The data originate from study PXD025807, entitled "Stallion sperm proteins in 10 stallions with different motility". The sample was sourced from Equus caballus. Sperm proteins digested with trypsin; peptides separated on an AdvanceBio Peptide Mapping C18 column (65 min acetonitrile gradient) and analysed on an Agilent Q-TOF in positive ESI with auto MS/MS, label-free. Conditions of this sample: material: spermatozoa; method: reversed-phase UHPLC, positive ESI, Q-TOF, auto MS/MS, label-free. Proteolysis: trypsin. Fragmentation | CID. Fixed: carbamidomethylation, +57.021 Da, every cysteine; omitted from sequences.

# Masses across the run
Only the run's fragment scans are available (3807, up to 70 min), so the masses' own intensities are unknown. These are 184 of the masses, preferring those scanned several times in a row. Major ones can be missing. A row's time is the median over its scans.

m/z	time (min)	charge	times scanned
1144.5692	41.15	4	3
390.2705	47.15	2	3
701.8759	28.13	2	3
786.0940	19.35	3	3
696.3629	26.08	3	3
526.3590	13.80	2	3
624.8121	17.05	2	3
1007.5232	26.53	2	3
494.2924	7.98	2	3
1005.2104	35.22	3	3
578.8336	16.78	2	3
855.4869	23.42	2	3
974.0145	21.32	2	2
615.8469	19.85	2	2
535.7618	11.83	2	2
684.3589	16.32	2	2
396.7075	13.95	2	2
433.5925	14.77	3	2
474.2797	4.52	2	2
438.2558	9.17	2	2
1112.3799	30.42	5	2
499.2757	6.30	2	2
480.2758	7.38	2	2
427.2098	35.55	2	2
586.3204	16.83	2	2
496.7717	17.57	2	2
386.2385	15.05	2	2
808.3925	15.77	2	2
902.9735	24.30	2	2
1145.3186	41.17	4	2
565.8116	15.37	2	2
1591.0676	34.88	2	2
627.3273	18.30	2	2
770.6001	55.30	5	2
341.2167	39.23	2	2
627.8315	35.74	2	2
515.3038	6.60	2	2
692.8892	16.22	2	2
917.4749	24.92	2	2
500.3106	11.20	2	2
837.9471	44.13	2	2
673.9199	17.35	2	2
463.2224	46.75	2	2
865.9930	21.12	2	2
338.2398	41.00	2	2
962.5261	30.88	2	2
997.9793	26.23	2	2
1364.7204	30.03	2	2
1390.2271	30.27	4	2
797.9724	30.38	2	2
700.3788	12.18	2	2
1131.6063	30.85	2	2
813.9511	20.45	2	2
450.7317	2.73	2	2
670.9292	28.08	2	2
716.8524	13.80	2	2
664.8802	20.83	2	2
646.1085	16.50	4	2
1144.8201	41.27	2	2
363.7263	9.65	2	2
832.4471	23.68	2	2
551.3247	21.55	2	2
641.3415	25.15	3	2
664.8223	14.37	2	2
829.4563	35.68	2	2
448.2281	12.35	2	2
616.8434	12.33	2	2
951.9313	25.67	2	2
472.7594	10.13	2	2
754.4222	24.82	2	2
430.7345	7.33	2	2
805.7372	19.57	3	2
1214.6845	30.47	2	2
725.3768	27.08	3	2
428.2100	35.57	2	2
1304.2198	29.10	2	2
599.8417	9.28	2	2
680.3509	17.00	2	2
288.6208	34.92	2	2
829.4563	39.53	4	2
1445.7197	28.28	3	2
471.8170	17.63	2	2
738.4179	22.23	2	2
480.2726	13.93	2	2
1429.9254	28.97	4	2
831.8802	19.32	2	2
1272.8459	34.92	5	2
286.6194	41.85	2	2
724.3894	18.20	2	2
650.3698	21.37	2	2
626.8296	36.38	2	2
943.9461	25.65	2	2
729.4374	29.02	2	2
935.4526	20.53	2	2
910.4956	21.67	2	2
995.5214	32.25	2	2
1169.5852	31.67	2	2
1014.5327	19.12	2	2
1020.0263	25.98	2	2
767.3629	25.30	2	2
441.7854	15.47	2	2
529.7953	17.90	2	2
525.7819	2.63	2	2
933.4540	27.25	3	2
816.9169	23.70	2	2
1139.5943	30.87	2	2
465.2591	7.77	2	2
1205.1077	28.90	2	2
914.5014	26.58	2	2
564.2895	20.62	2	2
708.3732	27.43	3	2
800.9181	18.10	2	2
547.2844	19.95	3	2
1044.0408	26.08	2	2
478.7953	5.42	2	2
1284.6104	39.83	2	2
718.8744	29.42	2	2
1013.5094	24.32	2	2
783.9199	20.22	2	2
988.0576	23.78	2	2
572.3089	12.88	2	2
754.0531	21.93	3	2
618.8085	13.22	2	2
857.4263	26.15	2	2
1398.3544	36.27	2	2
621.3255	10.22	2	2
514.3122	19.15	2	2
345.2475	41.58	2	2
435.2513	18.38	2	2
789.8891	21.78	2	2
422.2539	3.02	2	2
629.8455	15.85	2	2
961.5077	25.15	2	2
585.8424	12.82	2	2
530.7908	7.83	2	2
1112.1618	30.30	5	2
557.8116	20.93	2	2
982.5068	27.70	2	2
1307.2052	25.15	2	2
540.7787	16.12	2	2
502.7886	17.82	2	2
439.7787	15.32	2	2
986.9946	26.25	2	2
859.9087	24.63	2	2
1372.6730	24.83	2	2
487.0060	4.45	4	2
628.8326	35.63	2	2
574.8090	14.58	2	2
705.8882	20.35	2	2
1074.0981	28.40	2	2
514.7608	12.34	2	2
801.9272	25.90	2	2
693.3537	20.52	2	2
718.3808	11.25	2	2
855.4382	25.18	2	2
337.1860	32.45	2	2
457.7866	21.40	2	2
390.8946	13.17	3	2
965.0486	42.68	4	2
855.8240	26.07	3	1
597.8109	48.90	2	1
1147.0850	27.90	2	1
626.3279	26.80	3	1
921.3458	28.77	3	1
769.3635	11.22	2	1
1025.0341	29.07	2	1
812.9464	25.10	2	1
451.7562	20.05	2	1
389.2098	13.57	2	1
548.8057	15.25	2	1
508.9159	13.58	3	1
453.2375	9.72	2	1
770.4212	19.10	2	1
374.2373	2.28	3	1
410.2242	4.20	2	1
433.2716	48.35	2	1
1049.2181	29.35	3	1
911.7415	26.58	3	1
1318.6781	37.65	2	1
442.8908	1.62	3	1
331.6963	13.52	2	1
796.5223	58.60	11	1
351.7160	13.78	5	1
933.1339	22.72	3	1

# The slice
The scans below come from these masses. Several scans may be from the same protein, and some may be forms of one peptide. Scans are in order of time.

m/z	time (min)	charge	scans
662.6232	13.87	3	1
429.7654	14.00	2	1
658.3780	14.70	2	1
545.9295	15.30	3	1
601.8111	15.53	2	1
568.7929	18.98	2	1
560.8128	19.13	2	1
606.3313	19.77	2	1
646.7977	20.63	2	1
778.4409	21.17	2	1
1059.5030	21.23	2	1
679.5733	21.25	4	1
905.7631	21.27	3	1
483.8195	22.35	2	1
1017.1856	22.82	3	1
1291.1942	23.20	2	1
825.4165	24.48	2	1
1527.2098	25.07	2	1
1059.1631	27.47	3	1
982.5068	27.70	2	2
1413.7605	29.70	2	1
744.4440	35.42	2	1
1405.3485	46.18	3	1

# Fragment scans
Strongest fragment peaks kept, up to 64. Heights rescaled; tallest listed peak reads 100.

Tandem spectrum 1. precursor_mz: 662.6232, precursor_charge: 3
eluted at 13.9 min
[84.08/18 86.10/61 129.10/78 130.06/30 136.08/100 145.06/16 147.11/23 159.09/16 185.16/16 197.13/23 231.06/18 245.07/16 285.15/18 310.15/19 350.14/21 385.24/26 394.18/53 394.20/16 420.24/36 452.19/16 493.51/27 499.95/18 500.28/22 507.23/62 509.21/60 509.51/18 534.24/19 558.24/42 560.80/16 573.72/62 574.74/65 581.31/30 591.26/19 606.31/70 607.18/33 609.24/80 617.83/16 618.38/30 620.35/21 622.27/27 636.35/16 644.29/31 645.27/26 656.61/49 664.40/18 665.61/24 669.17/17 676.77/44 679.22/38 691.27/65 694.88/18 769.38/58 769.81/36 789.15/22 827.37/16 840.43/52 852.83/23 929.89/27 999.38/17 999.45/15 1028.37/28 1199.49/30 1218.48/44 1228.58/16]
Best match: KREEEDDDEAYWSSVK
Chance of being right: 0.90
Source protein: 5'-nucleotidase, cytosolic IB (NT5C1B, F7AJ59)
What each peak is: {"147.11": "y1", "420.24": "y4", "606.31": "y5", "769.38": "y6", "840.43": "y7", "394.18": "b6++", "509.21": "b8++", "573.72": "b9++", "609.24": "b10++", "129.10": "y1-H2O", "534.24": "y9-NH3++", "591.26": "y10-H2O++", "999.38": "b8-H2O", "1199.49": "b10-H2O", "656.61": "p-H2O+++", "84.08": "immonium K-NH3", "136.08": "immonium Y", "159.09": "immonium W"}

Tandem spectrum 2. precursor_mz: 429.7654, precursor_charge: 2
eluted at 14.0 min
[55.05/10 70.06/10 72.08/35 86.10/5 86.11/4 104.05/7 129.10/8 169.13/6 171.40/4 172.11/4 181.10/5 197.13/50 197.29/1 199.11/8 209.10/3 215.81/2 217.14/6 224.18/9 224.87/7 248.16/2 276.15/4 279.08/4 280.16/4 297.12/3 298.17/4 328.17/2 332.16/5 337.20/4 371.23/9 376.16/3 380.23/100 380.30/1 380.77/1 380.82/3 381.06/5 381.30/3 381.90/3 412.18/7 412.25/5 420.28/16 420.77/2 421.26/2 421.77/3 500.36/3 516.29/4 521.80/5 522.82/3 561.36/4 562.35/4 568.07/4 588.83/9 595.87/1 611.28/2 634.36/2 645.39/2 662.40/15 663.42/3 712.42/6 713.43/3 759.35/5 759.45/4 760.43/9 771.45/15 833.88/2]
Best match: VPTVTITK
Chance of being right: 0.95
Source protein: IQ domain-containing protein N (A0A9L0S995)
What each peak is: {"248.16": "y2", "561.36": "y5", "662.40": "y6", "759.45": "y7", "380.23": "y7++", "197.13": "b2", "298.17": "b3", "712.42": "b7", "129.10": "y1-H2O", "645.39": "y6-NH3", "371.23": "y7-H2O++", "280.16": "b3-H2O", "169.13": "a2", "420.77": "p-H2O++", "421.26": "p-NH3++", "70.06": "immonium P", "72.08": "immonium V", "86.10": "immonium L/I"}

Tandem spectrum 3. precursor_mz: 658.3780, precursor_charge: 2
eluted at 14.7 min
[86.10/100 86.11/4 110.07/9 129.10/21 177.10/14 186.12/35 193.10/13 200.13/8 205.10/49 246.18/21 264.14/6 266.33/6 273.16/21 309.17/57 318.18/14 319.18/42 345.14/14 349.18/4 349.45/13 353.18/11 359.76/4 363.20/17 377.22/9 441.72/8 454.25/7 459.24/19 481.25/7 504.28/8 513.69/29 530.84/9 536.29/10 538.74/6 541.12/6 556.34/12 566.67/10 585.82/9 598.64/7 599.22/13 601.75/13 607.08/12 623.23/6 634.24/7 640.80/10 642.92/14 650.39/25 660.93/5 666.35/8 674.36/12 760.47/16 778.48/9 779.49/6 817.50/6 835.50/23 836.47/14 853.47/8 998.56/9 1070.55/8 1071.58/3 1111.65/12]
Best match: GFIYGKPGHLVK
Chance of being right: 0.99
Source protein: Zona pellucida binding protein 2 (ZPBP2, A0A9L0SAS8)
What each peak is: {"246.18": "y2", "650.39": "y6", "778.48": "y7", "835.50": "y8", "998.56": "y9", "1111.65": "y10", "556.34": "y10++", "205.10": "b2", "318.18": "b3", "481.25": "b4", "666.35": "b6", "1070.55": "b10", "177.10": "a2", "86.10": "immonium L/I", "110.07": "immonium H"}

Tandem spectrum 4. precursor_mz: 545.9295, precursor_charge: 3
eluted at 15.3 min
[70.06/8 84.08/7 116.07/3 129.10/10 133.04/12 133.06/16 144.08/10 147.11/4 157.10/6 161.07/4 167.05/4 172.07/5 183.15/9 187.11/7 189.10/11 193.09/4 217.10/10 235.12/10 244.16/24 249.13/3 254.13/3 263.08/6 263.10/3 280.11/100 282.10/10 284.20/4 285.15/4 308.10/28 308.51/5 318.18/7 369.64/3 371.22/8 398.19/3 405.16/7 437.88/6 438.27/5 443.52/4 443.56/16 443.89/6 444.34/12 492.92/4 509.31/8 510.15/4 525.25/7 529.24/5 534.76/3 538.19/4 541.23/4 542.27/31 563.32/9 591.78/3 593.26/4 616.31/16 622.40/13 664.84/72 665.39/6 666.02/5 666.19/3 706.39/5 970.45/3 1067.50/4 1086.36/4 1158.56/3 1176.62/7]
Best match: CFPGYGMNSLKHPK
Chance of being right: 0.90
Source protein: Zona pellucida binding protein (ZPBP, A0A3Q2GWC0)
What each peak is: {"147.11": "y1", "244.16": "y2", "509.31": "y4", "622.40": "y5", "616.31": "y11++", "664.84": "y12++", "308.10": "b2", "405.16": "b3", "129.10": "y1-H2O", "133.04": "a1", "280.11": "a2", "235.12": "internal HP", "70.06": "immonium P", "84.08": "immonium K-NH3"}

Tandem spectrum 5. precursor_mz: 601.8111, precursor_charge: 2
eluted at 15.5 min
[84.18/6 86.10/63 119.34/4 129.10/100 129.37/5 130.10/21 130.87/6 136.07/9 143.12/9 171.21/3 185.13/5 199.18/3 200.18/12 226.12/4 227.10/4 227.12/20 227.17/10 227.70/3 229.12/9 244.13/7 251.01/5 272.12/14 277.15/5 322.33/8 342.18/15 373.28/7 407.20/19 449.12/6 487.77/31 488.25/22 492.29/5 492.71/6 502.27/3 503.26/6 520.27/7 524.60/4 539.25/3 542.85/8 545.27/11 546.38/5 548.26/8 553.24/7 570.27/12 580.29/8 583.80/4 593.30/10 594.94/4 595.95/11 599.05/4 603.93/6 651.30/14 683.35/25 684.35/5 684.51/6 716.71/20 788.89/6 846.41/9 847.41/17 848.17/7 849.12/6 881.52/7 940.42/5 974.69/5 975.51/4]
Best match: IDKYLYTMR
Chance of being right: 0.99
Source protein: hexokinase (HK1, A0A3Q2H007)
What each peak is: {"407.20": "y3", "570.27": "y4", "683.35": "y5", "342.18": "y5++", "846.41": "y6", "487.77": "y7++", "545.27": "y8++", "229.12": "b2", "520.27": "b4", "553.24": "y4-NH3", "502.27": "b4-H2O", "503.26": "b4-NH3", "593.30": "p-NH3++", "86.10": "immonium L/I", "136.07": "immonium Y"}

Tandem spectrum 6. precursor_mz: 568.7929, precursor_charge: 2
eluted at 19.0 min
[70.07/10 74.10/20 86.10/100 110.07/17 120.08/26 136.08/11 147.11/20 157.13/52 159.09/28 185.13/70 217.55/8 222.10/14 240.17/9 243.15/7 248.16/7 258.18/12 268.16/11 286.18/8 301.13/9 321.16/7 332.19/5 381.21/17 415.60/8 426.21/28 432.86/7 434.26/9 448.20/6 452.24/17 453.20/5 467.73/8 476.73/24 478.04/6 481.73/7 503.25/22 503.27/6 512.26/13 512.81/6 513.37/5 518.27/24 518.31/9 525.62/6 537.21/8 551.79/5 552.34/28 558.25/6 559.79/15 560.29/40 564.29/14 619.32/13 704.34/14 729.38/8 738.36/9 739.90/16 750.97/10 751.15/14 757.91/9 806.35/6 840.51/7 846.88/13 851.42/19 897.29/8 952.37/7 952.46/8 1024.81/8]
Best match: LATFWHYAK
Chance of being right: 0.99
Source protein: ATP synthase subunit (F7BYD1)
What each peak is: {"147.11": "y1", "381.21": "y3", "518.27": "y4", "704.34": "y5", "851.42": "y6", "426.21": "y6++", "952.46": "y7", "476.73": "y7++", "512.26": "y8++", "185.13": "b2", "286.18": "b3", "619.32": "b5", "467.73": "y7-H2O++", "503.25": "y8-H2O++", "268.16": "b3-H2O", "738.36": "b6-H2O", "157.13": "a2", "258.18": "a3", "559.79": "p-H2O++", "560.29": "p-NH3++", "301.13": "internal HY", "558.25": "internal WHYA", "86.10": "immonium L/I", "110.07": "immonium H", "120.08": "immonium F", "136.08": "immonium Y", "159.09": "immonium W"}

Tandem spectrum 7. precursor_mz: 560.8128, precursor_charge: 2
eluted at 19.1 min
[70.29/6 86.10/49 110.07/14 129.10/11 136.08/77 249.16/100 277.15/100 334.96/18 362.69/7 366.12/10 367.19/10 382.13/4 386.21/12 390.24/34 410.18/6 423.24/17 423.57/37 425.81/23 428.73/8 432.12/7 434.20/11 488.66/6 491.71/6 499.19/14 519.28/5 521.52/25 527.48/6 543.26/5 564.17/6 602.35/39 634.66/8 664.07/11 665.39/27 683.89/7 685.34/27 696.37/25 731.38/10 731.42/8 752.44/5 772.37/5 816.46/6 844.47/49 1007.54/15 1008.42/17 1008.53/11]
Best match: IYLEPLSSAK
Chance of being right: 0.99
Source protein: Sperm microtubule inner protein 5 (SPMIP5, F7C5N0)
What each peak is: {"602.35": "y6", "731.38": "y7", "844.47": "y8", "1007.54": "y9", "277.15": "b2", "390.24": "b3", "519.28": "b4", "816.46": "b7", "249.16": "a2", "86.10": "immonium L/I", "136.08": "immonium Y"}

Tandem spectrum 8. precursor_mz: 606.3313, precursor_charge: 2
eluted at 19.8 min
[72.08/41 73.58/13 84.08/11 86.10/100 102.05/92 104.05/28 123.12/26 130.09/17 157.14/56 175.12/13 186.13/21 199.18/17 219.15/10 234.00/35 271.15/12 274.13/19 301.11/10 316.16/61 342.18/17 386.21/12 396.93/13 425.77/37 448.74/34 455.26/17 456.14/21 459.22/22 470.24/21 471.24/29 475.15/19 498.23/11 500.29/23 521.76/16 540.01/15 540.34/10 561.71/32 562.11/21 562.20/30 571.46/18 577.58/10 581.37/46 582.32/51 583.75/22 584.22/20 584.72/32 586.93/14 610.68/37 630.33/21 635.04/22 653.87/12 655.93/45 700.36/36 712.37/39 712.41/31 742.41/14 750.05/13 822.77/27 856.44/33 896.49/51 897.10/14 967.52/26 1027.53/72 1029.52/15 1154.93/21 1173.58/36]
Best match: ALMALEIAHSR
Chance of being right: 0.98
Source protein: Coiled-coil domain containing 27 (CCDC27, F6TQQ2)
What each peak is: {"175.12": "y1", "470.24": "y4", "712.37": "y6", "896.49": "y8", "448.74": "y8++", "1027.53": "y9", "316.16": "b3", "500.29": "b5", "742.41": "b7", "157.14": "a2", "86.10": "immonium L/I", "102.05": "immonium E", "104.05": "immonium M"}

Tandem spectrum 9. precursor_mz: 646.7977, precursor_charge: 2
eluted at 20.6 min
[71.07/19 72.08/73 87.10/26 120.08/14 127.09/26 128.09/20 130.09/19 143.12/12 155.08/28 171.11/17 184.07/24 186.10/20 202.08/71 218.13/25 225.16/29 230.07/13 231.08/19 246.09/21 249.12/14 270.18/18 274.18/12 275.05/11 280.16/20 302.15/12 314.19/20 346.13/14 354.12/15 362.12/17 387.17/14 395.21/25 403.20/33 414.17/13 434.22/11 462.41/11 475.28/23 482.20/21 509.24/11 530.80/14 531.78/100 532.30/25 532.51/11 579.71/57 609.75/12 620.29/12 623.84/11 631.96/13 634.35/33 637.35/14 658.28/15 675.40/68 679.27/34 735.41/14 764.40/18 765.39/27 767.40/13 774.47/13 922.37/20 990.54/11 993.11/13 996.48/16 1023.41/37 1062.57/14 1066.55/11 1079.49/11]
Best match: GLVTGWEDMER
Chance of being right: 0.90
Source protein: Actin related protein T2 (ACTRT2, F7DVW3)
What each peak is: {"679.27": "y5", "922.37": "y7", "1023.41": "y8", "171.11": "b2", "270.18": "b3", "143.12": "a2", "72.08": "immonium V"}
Probably mixed in: GPFTDVVTTNLK (2+), giving b2 155.08, b3 302.15, b4 403.20, y4 475.28, y6 675.40, y9 990.54

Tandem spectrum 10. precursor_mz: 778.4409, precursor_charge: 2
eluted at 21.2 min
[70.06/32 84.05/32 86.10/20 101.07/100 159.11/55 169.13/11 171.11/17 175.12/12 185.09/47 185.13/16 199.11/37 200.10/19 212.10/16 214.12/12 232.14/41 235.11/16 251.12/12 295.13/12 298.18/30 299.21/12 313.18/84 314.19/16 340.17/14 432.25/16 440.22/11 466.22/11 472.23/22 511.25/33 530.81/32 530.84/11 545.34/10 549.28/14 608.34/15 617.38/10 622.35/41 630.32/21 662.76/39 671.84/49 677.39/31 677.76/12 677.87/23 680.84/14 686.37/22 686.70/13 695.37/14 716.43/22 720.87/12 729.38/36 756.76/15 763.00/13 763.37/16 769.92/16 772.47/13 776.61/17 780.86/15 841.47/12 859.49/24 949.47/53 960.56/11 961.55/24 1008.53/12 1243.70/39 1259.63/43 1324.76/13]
Best match: LAQPSVTSGVALSLGR
Chance of being right: 0.99
Source protein: IQ domain-containing protein N (A0A9L0S995)
What each peak is: {"175.12": "y1", "232.14": "y2", "432.25": "y4", "545.34": "y5", "772.47": "y8", "859.49": "y9", "960.56": "y10", "1243.70": "y13", "622.35": "y13++", "686.37": "y14++", "185.13": "b2", "313.18": "b3", "1324.76": "b14", "677.39": "y14-H2O++", "677.87": "y14-NH3++", "769.92": "p-NH3++", "70.06": "immonium P", "84.05": "immonium Q-NH3", "86.10": "immonium L/I", "101.07": "immonium Q"}
Probably mixed in: VPTPDVSVVDLTCR (2+), giving b3 298.18, y4 549.28, y6 763.37, y8 949.47

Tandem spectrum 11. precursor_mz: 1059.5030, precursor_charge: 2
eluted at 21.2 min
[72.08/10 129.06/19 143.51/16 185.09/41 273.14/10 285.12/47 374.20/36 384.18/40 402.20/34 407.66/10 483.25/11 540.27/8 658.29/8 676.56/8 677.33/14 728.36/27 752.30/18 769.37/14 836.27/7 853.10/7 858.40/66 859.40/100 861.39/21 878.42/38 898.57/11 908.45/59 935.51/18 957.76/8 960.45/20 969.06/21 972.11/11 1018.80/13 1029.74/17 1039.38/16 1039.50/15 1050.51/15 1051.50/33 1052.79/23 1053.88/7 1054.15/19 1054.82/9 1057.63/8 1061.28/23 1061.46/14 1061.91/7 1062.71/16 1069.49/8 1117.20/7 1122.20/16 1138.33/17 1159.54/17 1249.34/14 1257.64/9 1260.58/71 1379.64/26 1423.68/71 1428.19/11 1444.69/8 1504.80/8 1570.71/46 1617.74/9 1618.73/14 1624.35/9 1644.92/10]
Best match: SAGSVVGHYTQAVWYSSYR
Chance of being right: 0.90
Source protein: Cysteine rich secretory protein 2 (CRISP2, F7DBP4)
What each peak is: {"861.39": "y6", "960.45": "y7", "1159.54": "y9", "1260.58": "y10", "1423.68": "y11", "1617.74": "y13", "908.45": "y15++", "402.20": "b5", "858.40": "b9", "1257.64": "b13", "658.29": "y5-NH3", "285.12": "b4-H2O", "384.18": "b5-H2O", "540.27": "b7-H2O", "677.33": "b8-H2O", "1069.49": "b11-H2O", "1050.51": "p-H2O++", "72.08": "immonium V"}

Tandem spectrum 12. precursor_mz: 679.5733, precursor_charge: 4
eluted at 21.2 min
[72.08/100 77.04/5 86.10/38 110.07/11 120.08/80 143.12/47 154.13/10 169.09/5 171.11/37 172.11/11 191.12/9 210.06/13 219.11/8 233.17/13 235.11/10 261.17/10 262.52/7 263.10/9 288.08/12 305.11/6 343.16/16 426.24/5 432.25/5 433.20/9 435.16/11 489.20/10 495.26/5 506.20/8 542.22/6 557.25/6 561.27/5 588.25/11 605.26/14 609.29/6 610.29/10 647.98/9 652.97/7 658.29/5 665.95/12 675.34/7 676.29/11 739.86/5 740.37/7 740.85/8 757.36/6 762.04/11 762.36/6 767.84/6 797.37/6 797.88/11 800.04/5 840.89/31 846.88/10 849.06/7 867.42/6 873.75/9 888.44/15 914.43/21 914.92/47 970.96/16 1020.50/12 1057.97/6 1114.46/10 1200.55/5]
Best match: VAFDGDAVLFSDESDHIAKEHGLDK
Chance of being right: 0.99
Source protein: 5'-nucleotidase, cytosolic IB (NT5C1B, F7AJ59)
What each peak is: {"432.25": "y4", "675.34": "y12++", "739.86": "y13++", "797.37": "y14++", "840.89": "y15++", "914.43": "y16++", "970.96": "y17++", "1020.50": "y18++", "800.04": "y22+++", "849.06": "y23+++", "171.11": "b2", "433.20": "b4", "605.26": "b6", "676.29": "b7", "888.44": "b9", "658.29": "b7-H2O", "757.36": "b8-H2O", "143.12": "a2", "191.12": "internal AF-CO", "219.11": "internal AF", "235.11": "internal FS", "263.10": "internal FD", "288.08": "internal DGD", "343.16": "internal GDAV", "72.08": "immonium V", "86.10": "immonium L/I", "110.07": "immonium H", "120.08": "immonium F", "797.88": "y14++ isotope"}

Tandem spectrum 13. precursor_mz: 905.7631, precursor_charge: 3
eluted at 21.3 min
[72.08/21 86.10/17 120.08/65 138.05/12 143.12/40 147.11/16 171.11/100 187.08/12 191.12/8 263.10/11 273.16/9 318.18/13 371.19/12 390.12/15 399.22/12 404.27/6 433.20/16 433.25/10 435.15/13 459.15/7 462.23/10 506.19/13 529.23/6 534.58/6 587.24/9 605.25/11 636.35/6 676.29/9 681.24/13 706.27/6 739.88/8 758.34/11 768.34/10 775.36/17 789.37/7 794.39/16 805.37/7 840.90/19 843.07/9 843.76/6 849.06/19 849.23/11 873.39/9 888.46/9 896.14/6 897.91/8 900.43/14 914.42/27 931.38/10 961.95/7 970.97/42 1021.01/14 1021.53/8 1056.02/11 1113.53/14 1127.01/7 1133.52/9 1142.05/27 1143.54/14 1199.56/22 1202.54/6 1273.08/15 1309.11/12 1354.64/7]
The same neutral mass as scan 12, at another charge and at about the same time. Shared peaks include that scan's b6, b7, b9, y13++, y15++, y16++, y17++ and y23+++.
Best match: VAFDGDAVLFSDESDHIAKEHGLDK
Chance of being right: 0.90
Source protein: 5'-nucleotidase, cytosolic IB (NT5C1B, F7AJ59)
What each peak is: {"147.11": "y1", "739.88": "y13++", "840.90": "y15++", "914.42": "y16++", "970.97": "y17++", "1056.02": "y19++", "1113.53": "y20++", "1142.05": "y21++", "1199.56": "y22++", "1273.08": "y23++", "849.06": "y23+++", "171.11": "b2", "318.18": "b3", "433.20": "b4", "605.25": "b6", "676.29": "b7", "775.36": "b8", "888.46": "b9", "961.95": "y17-H2O++", "587.24": "b6-H2O", "1133.52": "b21-H2O++", "143.12": "a2", "263.10": "internal FD", "435.15": "internal FDGD", "72.08": "immonium V", "86.10": "immonium L/I", "120.08": "immonium F"}

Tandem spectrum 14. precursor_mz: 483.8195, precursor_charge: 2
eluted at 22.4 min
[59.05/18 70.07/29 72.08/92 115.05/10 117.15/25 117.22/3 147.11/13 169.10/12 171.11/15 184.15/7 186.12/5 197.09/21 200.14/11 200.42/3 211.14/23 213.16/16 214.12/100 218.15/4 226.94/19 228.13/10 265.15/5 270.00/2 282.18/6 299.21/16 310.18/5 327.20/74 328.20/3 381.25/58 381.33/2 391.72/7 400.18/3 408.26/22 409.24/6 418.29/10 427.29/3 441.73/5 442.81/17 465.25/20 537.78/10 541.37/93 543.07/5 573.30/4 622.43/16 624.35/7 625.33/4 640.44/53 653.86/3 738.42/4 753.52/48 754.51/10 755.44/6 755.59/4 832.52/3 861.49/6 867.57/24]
Best match: VNIVPLIAK
Chance of being right: 0.50
Could also be: VNIVPILAK - 0.50
Source protein: Septin 5 (SEPTIN5, A0A9L0SGH6)
What each peak is under the best match: {"147.11": "y1", "218.15": "y2", "541.37": "y5", "640.44": "y6", "753.52": "y7", "867.57": "y8", "214.12": "b2", "327.20": "b3", "200.14": "y2-H2O", "427.29": "y4-NH3", "197.09": "b2-NH3", "310.18": "b3-NH3", "408.26": "b4-H2O", "409.24": "b4-NH3", "186.12": "a2", "299.21": "a3", "211.14": "internal PL", "213.16": "internal IV", "228.13": "internal NI", "70.07": "immonium P", "72.08": "immonium V"}

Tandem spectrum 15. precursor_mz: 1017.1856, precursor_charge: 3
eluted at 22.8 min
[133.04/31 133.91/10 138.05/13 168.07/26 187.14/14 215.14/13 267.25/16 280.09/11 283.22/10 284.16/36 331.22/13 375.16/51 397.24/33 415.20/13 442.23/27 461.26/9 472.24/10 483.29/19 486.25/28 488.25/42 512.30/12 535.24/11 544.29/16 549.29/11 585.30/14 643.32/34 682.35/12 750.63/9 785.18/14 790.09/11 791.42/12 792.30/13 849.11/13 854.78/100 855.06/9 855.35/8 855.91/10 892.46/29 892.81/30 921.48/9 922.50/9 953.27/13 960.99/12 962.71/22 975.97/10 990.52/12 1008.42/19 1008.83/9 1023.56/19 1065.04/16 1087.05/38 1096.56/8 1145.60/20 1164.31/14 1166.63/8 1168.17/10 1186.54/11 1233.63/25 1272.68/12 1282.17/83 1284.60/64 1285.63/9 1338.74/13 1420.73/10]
Best match: TLCLPPPAAPPPAGVAAAIPNTSSHASLDGAK
Chance of being right: 0.60
Source protein: IQ domain-containing protein N (A0A9L0S995), if the peptide is right
What each peak is: {"1284.60": "y13", "1065.04": "y23++", "215.14": "b2", "375.16": "b3", "488.25": "b4", "585.30": "b5", "682.35": "b6", "921.48": "b9", "486.25": "y5-NH3", "1272.68": "y28-H2O++", "187.14": "a2"}

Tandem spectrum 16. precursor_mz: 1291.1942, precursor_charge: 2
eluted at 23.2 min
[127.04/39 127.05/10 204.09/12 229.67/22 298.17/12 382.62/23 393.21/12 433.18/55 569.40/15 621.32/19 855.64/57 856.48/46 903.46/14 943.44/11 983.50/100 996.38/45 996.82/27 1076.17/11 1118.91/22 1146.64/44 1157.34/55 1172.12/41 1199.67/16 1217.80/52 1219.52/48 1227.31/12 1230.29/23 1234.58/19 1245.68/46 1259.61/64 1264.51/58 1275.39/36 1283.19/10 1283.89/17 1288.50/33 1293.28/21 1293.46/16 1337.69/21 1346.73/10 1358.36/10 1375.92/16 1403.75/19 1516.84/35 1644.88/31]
Best match: IGSNALHMIQLGTPPPPTTQALPAR
Chance of being right: 0.60
Source protein: Acrosin (ACR, F6ZRT9), if the peptide is right
What each peak is: {"1245.68": "y12", "1346.73": "y13", "1403.75": "y14", "1516.84": "y15", "1644.88": "y16"}

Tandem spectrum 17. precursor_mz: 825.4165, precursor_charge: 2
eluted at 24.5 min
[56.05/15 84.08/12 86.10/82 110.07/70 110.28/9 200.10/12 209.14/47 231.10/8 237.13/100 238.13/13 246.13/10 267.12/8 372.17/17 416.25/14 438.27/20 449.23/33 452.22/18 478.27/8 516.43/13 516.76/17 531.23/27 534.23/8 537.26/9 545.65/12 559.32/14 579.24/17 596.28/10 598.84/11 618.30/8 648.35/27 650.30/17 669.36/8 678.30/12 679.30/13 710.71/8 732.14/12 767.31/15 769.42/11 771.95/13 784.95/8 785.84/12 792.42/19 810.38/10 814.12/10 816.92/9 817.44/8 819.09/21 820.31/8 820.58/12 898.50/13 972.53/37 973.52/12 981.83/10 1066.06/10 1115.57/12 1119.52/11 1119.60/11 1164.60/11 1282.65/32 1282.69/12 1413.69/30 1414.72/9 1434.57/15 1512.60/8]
Best match: HVMYFPQIVSMAAR
Chance of being right: 0.90
Source protein: Isochorismatase domain containing 2 (ISOC2, F6TAP4)
What each peak is: {"972.53": "y9", "1119.60": "y10", "1282.65": "y11", "1413.69": "y12", "237.13": "b2", "531.23": "b4", "678.30": "b5", "452.22": "b7++", "1115.57": "b9", "209.14": "a2", "816.92": "p-NH3++", "438.27": "internal PQIV", "86.10": "immonium L/I", "110.07": "immonium H"}

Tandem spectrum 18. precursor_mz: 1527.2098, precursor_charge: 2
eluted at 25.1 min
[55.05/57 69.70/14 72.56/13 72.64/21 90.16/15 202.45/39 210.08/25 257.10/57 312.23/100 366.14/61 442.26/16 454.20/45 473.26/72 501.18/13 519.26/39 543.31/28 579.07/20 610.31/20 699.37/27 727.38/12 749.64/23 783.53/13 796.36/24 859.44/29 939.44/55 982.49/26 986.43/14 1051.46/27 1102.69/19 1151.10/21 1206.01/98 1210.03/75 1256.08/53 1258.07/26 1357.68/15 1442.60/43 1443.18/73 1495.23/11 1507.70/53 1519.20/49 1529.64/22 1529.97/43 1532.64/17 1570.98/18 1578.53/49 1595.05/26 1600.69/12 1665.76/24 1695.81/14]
Best match: VVICAPSPDAPMFVMGVNEKDYNPGSMK
Chance of being right: 0.60
Source protein: Glyceraldehyde-3-phosphate dehydrogenase (GAPDHS, A0A3Q2LU41), if the peptide is right
What each peak is: {"519.26": "y5", "796.36": "y7", "1256.08": "y23++", "312.23": "b3", "543.31": "b5", "727.38": "b7", "939.44": "b9"}

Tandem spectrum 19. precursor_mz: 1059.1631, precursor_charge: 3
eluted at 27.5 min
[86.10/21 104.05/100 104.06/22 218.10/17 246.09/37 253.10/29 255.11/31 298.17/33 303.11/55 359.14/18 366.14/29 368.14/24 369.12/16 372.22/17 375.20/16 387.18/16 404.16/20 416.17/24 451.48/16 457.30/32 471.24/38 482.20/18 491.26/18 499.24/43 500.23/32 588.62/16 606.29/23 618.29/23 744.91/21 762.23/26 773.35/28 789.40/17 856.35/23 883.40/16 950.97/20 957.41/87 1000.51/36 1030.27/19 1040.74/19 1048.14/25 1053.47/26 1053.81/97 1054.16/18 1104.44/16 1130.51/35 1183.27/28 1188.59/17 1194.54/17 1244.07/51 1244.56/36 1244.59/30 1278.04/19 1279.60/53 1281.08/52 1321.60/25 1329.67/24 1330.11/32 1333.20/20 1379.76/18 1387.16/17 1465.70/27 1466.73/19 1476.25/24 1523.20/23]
Best match: MNGTLTAVESFLTVHSGPEGMCIHDGTWK
Chance of being right: 0.90
Source protein: Saccharopine dehydrogenase-like oxidoreductase (SCCPDH, F6VHF2)
What each peak is: {"491.26": "y4", "606.29": "y5", "856.35": "y15++", "1194.54": "y21++", "1244.07": "y22++", "1279.60": "y23++", "1330.11": "y24++", "1465.70": "y27++", "246.09": "b2", "303.11": "b3", "404.16": "b4", "618.29": "b6", "1321.60": "y24-NH3++", "499.24": "b5-H2O", "218.10": "a2", "1053.47": "p-NH3+++", "86.10": "immonium L/I", "104.05": "immonium M"}

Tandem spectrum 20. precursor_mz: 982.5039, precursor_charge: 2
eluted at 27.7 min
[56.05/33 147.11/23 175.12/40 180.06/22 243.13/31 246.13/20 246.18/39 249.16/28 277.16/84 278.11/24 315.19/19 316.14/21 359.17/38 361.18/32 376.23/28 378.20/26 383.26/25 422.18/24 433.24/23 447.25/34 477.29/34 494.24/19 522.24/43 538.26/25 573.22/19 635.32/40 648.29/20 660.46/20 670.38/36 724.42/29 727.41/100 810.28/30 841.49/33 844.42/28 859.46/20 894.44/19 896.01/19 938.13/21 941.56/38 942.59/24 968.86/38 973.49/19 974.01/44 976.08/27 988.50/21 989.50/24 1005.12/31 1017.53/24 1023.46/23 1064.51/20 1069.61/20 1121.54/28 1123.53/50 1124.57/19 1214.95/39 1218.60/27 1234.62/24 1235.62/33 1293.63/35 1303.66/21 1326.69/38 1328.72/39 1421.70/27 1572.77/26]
Best match: YLVAVDESVHTLEDFVK
Chance of being right: 0.90
Source protein: Adenylate kinase 7 (AK7, A0A5F5PQX6)
What each peak is: {"147.11": "y1", "246.18": "y2", "988.50": "y8", "1303.66": "y11", "844.42": "y15++", "277.16": "b2", "447.25": "b4", "249.16": "a2", "973.49": "p-H2O++", "974.01": "p-NH3++", "989.50": "y8 isotope"}

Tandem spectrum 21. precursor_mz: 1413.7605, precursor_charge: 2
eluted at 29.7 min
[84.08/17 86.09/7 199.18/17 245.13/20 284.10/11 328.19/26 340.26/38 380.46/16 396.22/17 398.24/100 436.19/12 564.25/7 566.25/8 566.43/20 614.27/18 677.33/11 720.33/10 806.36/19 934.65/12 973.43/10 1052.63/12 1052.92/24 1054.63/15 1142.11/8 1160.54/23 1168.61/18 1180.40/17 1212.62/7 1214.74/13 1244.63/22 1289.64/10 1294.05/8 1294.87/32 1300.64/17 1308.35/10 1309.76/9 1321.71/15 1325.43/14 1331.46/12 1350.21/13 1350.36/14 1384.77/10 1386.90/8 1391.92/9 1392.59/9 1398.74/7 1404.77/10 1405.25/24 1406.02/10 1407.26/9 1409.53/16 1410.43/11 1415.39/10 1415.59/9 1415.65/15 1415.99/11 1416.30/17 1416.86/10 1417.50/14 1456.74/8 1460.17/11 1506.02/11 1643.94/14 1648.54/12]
Best match: LLLLLQDKDKEVEELLQEIQCEK
Chance of being right: 0.90
Source protein: Outer dense fiber protein 2 (ODF2, A0A3Q2H439)
What each peak is: {"436.19": "y3", "564.25": "y4", "677.33": "y5", "806.36": "y6", "1289.64": "y10", "340.26": "b3", "566.43": "b5", "1052.63": "b9", "1309.76": "b11", "199.18": "a2", "1404.77": "p-H2O++", "1405.25": "p-NH3++", "84.08": "immonium K-NH3", "86.09": "immonium L/I"}

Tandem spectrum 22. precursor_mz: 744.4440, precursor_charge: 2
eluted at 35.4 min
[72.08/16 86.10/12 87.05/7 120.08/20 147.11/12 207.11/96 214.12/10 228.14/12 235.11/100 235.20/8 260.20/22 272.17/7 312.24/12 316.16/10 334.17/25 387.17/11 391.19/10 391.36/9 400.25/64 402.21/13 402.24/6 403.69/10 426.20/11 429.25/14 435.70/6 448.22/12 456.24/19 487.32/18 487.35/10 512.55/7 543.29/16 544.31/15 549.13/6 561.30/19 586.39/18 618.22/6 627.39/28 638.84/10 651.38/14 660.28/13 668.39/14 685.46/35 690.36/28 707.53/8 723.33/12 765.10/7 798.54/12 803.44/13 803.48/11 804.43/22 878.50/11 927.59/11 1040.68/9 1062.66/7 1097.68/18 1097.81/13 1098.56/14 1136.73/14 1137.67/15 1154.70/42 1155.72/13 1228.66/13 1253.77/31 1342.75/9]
Best match: SFVGGLELVVNLLK
Chance of being right: 0.99
Source protein: Outer dynein arm-docking complex subunit 2 (ODAD2, F6UYH7)
What each peak is: {"147.11": "y1", "260.20": "y2", "487.32": "y4", "586.39": "y5", "685.46": "y6", "798.54": "y7", "927.59": "y8", "1040.68": "y9", "1097.68": "y10", "1154.70": "y11", "1253.77": "y12", "627.39": "y12++", "235.11": "b2", "334.17": "b3", "391.19": "b4", "448.22": "b5", "561.30": "b6", "690.36": "b7", "803.44": "b8", "1137.67": "y11-NH3", "316.16": "b3-H2O", "543.29": "b6-H2O", "1098.56": "b11-NH3", "207.11": "a2", "214.12": "internal VN", "72.08": "immonium V", "86.10": "immonium L/I", "87.05": "immonium N", "120.08": "immonium F"}

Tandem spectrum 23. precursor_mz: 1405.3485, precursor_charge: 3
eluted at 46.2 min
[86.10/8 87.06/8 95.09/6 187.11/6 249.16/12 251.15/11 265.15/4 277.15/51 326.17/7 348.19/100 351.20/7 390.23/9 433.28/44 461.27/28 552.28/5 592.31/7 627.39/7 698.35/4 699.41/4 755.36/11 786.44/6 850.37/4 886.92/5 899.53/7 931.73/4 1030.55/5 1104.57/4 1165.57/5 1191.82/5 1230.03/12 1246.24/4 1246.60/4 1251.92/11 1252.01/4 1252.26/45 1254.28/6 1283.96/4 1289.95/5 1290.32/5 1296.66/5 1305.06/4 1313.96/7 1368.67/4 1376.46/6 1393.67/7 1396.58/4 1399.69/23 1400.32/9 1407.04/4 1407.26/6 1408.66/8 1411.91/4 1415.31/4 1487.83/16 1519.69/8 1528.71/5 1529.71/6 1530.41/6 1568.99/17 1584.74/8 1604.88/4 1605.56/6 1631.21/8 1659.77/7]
Best match: IYAIPVEIMQGTGEELFDHIVSCISDFLDYMGIKGPR
Chance of being right: 0.90
Source protein: hexokinase (HK1, A0A3Q2H007)
What each peak is: {"627.39": "y6", "1296.66": "y11", "1528.71": "y27++", "277.15": "b2", "348.19": "b3", "461.27": "b4", "786.44": "b7", "899.53": "b8", "1030.55": "b9", "1393.67": "y12-H2O", "1519.69": "y27-H2O++", "249.16": "a2", "433.28": "a4", "1399.69": "p-NH3+++", "187.11": "internal VS", "326.17": "internal PVE", "698.35": "internal PVEIMQ", "86.10": "immonium L/I"}

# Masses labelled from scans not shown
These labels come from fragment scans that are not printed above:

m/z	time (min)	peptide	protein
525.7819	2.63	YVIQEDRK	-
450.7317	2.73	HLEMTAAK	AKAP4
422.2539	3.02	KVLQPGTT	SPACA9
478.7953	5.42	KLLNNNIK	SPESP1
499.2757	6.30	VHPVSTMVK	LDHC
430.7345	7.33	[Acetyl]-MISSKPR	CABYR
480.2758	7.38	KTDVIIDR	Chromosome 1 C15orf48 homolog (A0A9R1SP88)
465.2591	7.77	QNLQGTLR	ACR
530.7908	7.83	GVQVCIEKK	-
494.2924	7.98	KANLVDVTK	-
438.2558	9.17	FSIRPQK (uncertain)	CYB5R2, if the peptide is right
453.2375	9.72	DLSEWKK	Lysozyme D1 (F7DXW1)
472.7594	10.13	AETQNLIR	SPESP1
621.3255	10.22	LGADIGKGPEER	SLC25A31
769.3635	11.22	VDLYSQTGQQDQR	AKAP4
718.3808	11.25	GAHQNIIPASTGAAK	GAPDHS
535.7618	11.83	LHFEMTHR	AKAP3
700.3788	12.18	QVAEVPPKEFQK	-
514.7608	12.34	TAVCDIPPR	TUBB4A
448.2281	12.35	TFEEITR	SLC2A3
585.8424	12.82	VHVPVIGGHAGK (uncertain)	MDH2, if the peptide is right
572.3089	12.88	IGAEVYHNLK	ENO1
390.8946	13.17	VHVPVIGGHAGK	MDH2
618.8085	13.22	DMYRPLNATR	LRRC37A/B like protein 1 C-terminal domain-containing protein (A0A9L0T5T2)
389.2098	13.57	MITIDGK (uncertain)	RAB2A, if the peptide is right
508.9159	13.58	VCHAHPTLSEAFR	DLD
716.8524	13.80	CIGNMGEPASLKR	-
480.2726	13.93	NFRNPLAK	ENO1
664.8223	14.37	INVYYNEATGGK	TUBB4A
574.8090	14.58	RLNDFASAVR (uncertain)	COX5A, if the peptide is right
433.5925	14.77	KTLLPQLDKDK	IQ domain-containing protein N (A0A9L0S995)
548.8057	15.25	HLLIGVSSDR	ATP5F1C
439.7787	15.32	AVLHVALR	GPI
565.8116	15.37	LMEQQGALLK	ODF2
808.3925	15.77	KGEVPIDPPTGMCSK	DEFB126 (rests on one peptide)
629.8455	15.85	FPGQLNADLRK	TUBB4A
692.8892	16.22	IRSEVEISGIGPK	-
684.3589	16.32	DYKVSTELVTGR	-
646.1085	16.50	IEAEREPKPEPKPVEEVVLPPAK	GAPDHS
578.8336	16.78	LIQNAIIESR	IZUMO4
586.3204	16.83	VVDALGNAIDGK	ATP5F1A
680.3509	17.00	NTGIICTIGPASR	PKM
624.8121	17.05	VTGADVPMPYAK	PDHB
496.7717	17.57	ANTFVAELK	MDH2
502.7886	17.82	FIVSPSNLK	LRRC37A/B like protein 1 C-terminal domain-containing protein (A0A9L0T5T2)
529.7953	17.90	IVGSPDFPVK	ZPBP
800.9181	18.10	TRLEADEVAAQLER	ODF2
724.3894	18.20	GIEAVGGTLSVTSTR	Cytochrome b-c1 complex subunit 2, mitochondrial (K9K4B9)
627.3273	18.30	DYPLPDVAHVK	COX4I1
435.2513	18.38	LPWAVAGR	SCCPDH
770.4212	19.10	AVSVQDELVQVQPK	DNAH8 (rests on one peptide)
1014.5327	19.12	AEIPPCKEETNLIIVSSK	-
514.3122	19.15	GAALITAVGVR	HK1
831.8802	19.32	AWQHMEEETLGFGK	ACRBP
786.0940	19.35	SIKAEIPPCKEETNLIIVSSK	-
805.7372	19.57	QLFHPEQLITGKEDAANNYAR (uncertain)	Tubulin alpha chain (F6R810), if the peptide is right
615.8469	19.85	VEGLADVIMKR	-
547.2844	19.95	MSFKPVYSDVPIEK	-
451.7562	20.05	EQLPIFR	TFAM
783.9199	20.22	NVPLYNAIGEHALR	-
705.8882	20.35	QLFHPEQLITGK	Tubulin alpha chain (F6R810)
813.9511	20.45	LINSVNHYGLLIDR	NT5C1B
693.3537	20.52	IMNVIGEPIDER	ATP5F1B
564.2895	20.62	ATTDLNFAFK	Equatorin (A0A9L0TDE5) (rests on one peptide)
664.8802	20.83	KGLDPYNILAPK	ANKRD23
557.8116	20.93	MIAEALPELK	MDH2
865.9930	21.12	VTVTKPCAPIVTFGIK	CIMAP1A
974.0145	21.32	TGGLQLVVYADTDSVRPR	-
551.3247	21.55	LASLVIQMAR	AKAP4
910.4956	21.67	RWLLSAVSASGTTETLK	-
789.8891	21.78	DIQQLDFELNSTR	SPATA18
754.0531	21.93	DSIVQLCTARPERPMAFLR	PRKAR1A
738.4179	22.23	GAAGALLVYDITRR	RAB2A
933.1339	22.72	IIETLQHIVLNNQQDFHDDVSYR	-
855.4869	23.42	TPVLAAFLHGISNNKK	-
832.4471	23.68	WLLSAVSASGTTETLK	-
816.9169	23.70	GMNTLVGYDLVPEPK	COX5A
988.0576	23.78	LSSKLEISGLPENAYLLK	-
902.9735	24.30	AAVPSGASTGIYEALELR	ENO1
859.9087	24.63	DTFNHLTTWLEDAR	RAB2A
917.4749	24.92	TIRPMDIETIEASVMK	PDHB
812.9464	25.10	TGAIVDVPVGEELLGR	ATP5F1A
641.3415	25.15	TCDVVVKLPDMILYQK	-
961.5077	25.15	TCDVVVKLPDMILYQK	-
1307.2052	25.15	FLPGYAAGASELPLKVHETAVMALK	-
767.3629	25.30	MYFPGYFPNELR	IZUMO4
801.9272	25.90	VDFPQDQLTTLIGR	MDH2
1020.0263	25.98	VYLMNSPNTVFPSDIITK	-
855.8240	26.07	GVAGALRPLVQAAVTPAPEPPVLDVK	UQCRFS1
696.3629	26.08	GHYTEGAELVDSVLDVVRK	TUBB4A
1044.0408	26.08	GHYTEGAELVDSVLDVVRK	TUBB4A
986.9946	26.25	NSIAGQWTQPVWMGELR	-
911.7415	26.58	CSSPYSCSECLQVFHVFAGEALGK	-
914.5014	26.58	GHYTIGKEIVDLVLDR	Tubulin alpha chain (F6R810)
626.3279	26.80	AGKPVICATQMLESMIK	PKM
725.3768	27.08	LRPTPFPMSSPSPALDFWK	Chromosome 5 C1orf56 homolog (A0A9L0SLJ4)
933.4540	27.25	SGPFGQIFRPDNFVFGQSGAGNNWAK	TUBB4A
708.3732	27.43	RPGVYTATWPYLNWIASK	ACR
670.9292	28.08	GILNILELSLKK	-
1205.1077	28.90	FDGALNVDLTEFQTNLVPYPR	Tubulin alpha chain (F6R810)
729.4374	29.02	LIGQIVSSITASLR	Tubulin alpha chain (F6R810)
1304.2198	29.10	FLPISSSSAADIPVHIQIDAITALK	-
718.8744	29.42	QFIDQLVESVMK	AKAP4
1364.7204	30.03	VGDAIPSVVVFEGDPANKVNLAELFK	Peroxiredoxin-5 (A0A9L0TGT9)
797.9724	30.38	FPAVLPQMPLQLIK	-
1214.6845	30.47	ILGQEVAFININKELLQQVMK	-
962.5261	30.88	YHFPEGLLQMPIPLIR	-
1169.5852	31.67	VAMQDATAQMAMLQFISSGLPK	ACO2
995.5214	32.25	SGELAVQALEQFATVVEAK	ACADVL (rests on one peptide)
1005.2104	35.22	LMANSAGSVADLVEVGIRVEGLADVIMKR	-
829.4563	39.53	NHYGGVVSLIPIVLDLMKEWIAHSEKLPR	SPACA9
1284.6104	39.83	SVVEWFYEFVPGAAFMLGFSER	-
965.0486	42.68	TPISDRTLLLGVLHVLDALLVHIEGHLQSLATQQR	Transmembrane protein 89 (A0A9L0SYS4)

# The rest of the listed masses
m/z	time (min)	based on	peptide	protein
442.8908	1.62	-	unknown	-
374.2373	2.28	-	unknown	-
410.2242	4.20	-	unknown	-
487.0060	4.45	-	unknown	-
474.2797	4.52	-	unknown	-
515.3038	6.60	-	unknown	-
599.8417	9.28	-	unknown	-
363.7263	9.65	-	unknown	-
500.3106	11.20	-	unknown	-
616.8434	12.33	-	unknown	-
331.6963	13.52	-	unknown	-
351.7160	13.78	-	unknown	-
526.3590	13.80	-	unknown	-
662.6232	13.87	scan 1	KREEEDDDEAYWSSVK	NT5C1B
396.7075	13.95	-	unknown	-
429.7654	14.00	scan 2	VPTVTITK	IQ domain-containing protein N (A0A9L0S995)
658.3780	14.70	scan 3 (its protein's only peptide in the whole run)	GFIYGKPGHLVK	ZPBP2 (rests on one peptide)
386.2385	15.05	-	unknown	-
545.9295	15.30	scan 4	CFPGYGMNSLKHPK	ZPBP
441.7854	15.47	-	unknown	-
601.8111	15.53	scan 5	IDKYLYTMR	HK1
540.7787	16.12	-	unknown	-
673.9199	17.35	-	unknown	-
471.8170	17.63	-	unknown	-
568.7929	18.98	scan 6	LATFWHYAK	ATP synthase subunit (F7BYD1)
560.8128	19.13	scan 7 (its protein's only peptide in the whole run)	IYLEPLSSAK	SPMIP5 (rests on one peptide)
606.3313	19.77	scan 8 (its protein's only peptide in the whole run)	ALMALEIAHSR	CCDC27 (rests on one peptide)
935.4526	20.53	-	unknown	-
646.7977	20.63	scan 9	GLVTGWEDMER	ACTRT2
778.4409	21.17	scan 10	LAQPSVTSGVALSLGR	IQ domain-containing protein N (A0A9L0S995)
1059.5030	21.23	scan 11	SAGSVVGHYTQAVWYSSYR	CRISP2
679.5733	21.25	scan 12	VAFDGDAVLFSDESDHIAKEHGLDK	NT5C1B
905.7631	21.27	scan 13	VAFDGDAVLFSDESDHIAKEHGLDK	NT5C1B
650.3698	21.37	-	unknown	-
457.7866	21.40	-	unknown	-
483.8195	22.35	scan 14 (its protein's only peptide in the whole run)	VNIVPLIAK (I or L uncertain)	SEPTIN5 (rests on one peptide)
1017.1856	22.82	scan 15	TLCLPPPAAPPPAGVAAAIPNTSSHASLDGAK (uncertain)	IQ domain-containing protein N (A0A9L0S995), if the peptide is right
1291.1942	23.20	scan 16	IGSNALHMIQLGTPPPPTTQALPAR (uncertain)	ACR, if the peptide is right
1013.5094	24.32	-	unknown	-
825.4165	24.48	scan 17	HVMYFPQIVSMAAR	ISOC2
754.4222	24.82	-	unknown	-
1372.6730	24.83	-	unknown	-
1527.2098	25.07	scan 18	VVICAPSPDAPMFVMGVNEKDYNPGSMK (uncertain)	GAPDHS, if the peptide is right
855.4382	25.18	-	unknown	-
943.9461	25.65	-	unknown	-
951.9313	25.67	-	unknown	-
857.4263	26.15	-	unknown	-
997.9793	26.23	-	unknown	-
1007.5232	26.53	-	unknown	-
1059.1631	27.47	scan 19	MNGTLTAVESFLTVHSGPEGMCIHDGTWK	SCCPDH
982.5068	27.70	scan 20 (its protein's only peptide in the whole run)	YLVAVDESVHTLEDFVK	AK7 (rests on one peptide)
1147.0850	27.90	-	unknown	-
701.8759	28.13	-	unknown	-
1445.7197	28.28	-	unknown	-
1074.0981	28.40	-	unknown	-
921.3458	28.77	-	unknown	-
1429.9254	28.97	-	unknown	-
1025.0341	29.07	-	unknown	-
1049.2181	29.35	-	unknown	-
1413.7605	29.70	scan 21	LLLLLQDKDKEVEELLQEIQCEK	ODF2
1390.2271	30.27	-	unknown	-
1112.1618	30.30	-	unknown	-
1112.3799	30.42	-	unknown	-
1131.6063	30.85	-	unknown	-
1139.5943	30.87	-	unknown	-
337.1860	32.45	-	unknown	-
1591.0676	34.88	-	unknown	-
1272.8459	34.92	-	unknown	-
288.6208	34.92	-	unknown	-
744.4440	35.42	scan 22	SFVGGLELVVNLLK	ODAD2
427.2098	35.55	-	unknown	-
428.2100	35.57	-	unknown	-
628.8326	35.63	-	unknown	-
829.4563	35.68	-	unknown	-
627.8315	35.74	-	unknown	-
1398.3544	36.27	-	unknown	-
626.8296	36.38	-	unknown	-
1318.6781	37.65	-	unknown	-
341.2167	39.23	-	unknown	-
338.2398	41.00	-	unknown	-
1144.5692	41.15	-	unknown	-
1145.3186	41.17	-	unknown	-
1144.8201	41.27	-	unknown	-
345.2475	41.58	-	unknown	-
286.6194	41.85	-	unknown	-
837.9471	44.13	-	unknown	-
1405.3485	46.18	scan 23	IYAIPVEIMQGTGEELFDHIVSCISDFLDYMGIKGPR	HK1
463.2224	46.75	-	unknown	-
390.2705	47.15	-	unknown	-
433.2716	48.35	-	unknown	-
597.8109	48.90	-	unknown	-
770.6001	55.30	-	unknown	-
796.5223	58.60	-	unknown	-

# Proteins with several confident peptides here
- Scans 1, 12 and 13: 2 peptides of 5'-nucleotidase, cytosolic IB (NT5C1B, F7AJ59). These scans cover residues 267-282 and 459-483 of its 608 residues.
- Scans 2 and 10: 2 peptides of IQ domain-containing protein N (A0A9L0S995). These scans cover residues 402-409 and 1876-1891 of its 3469 residues. Scan 15 may belong here too.
- Scans 5 and 23: 2 peptides of hexokinase (HK1, A0A3Q2H007). These scans cover residues 26-34 and 563-599 of its 919 residues.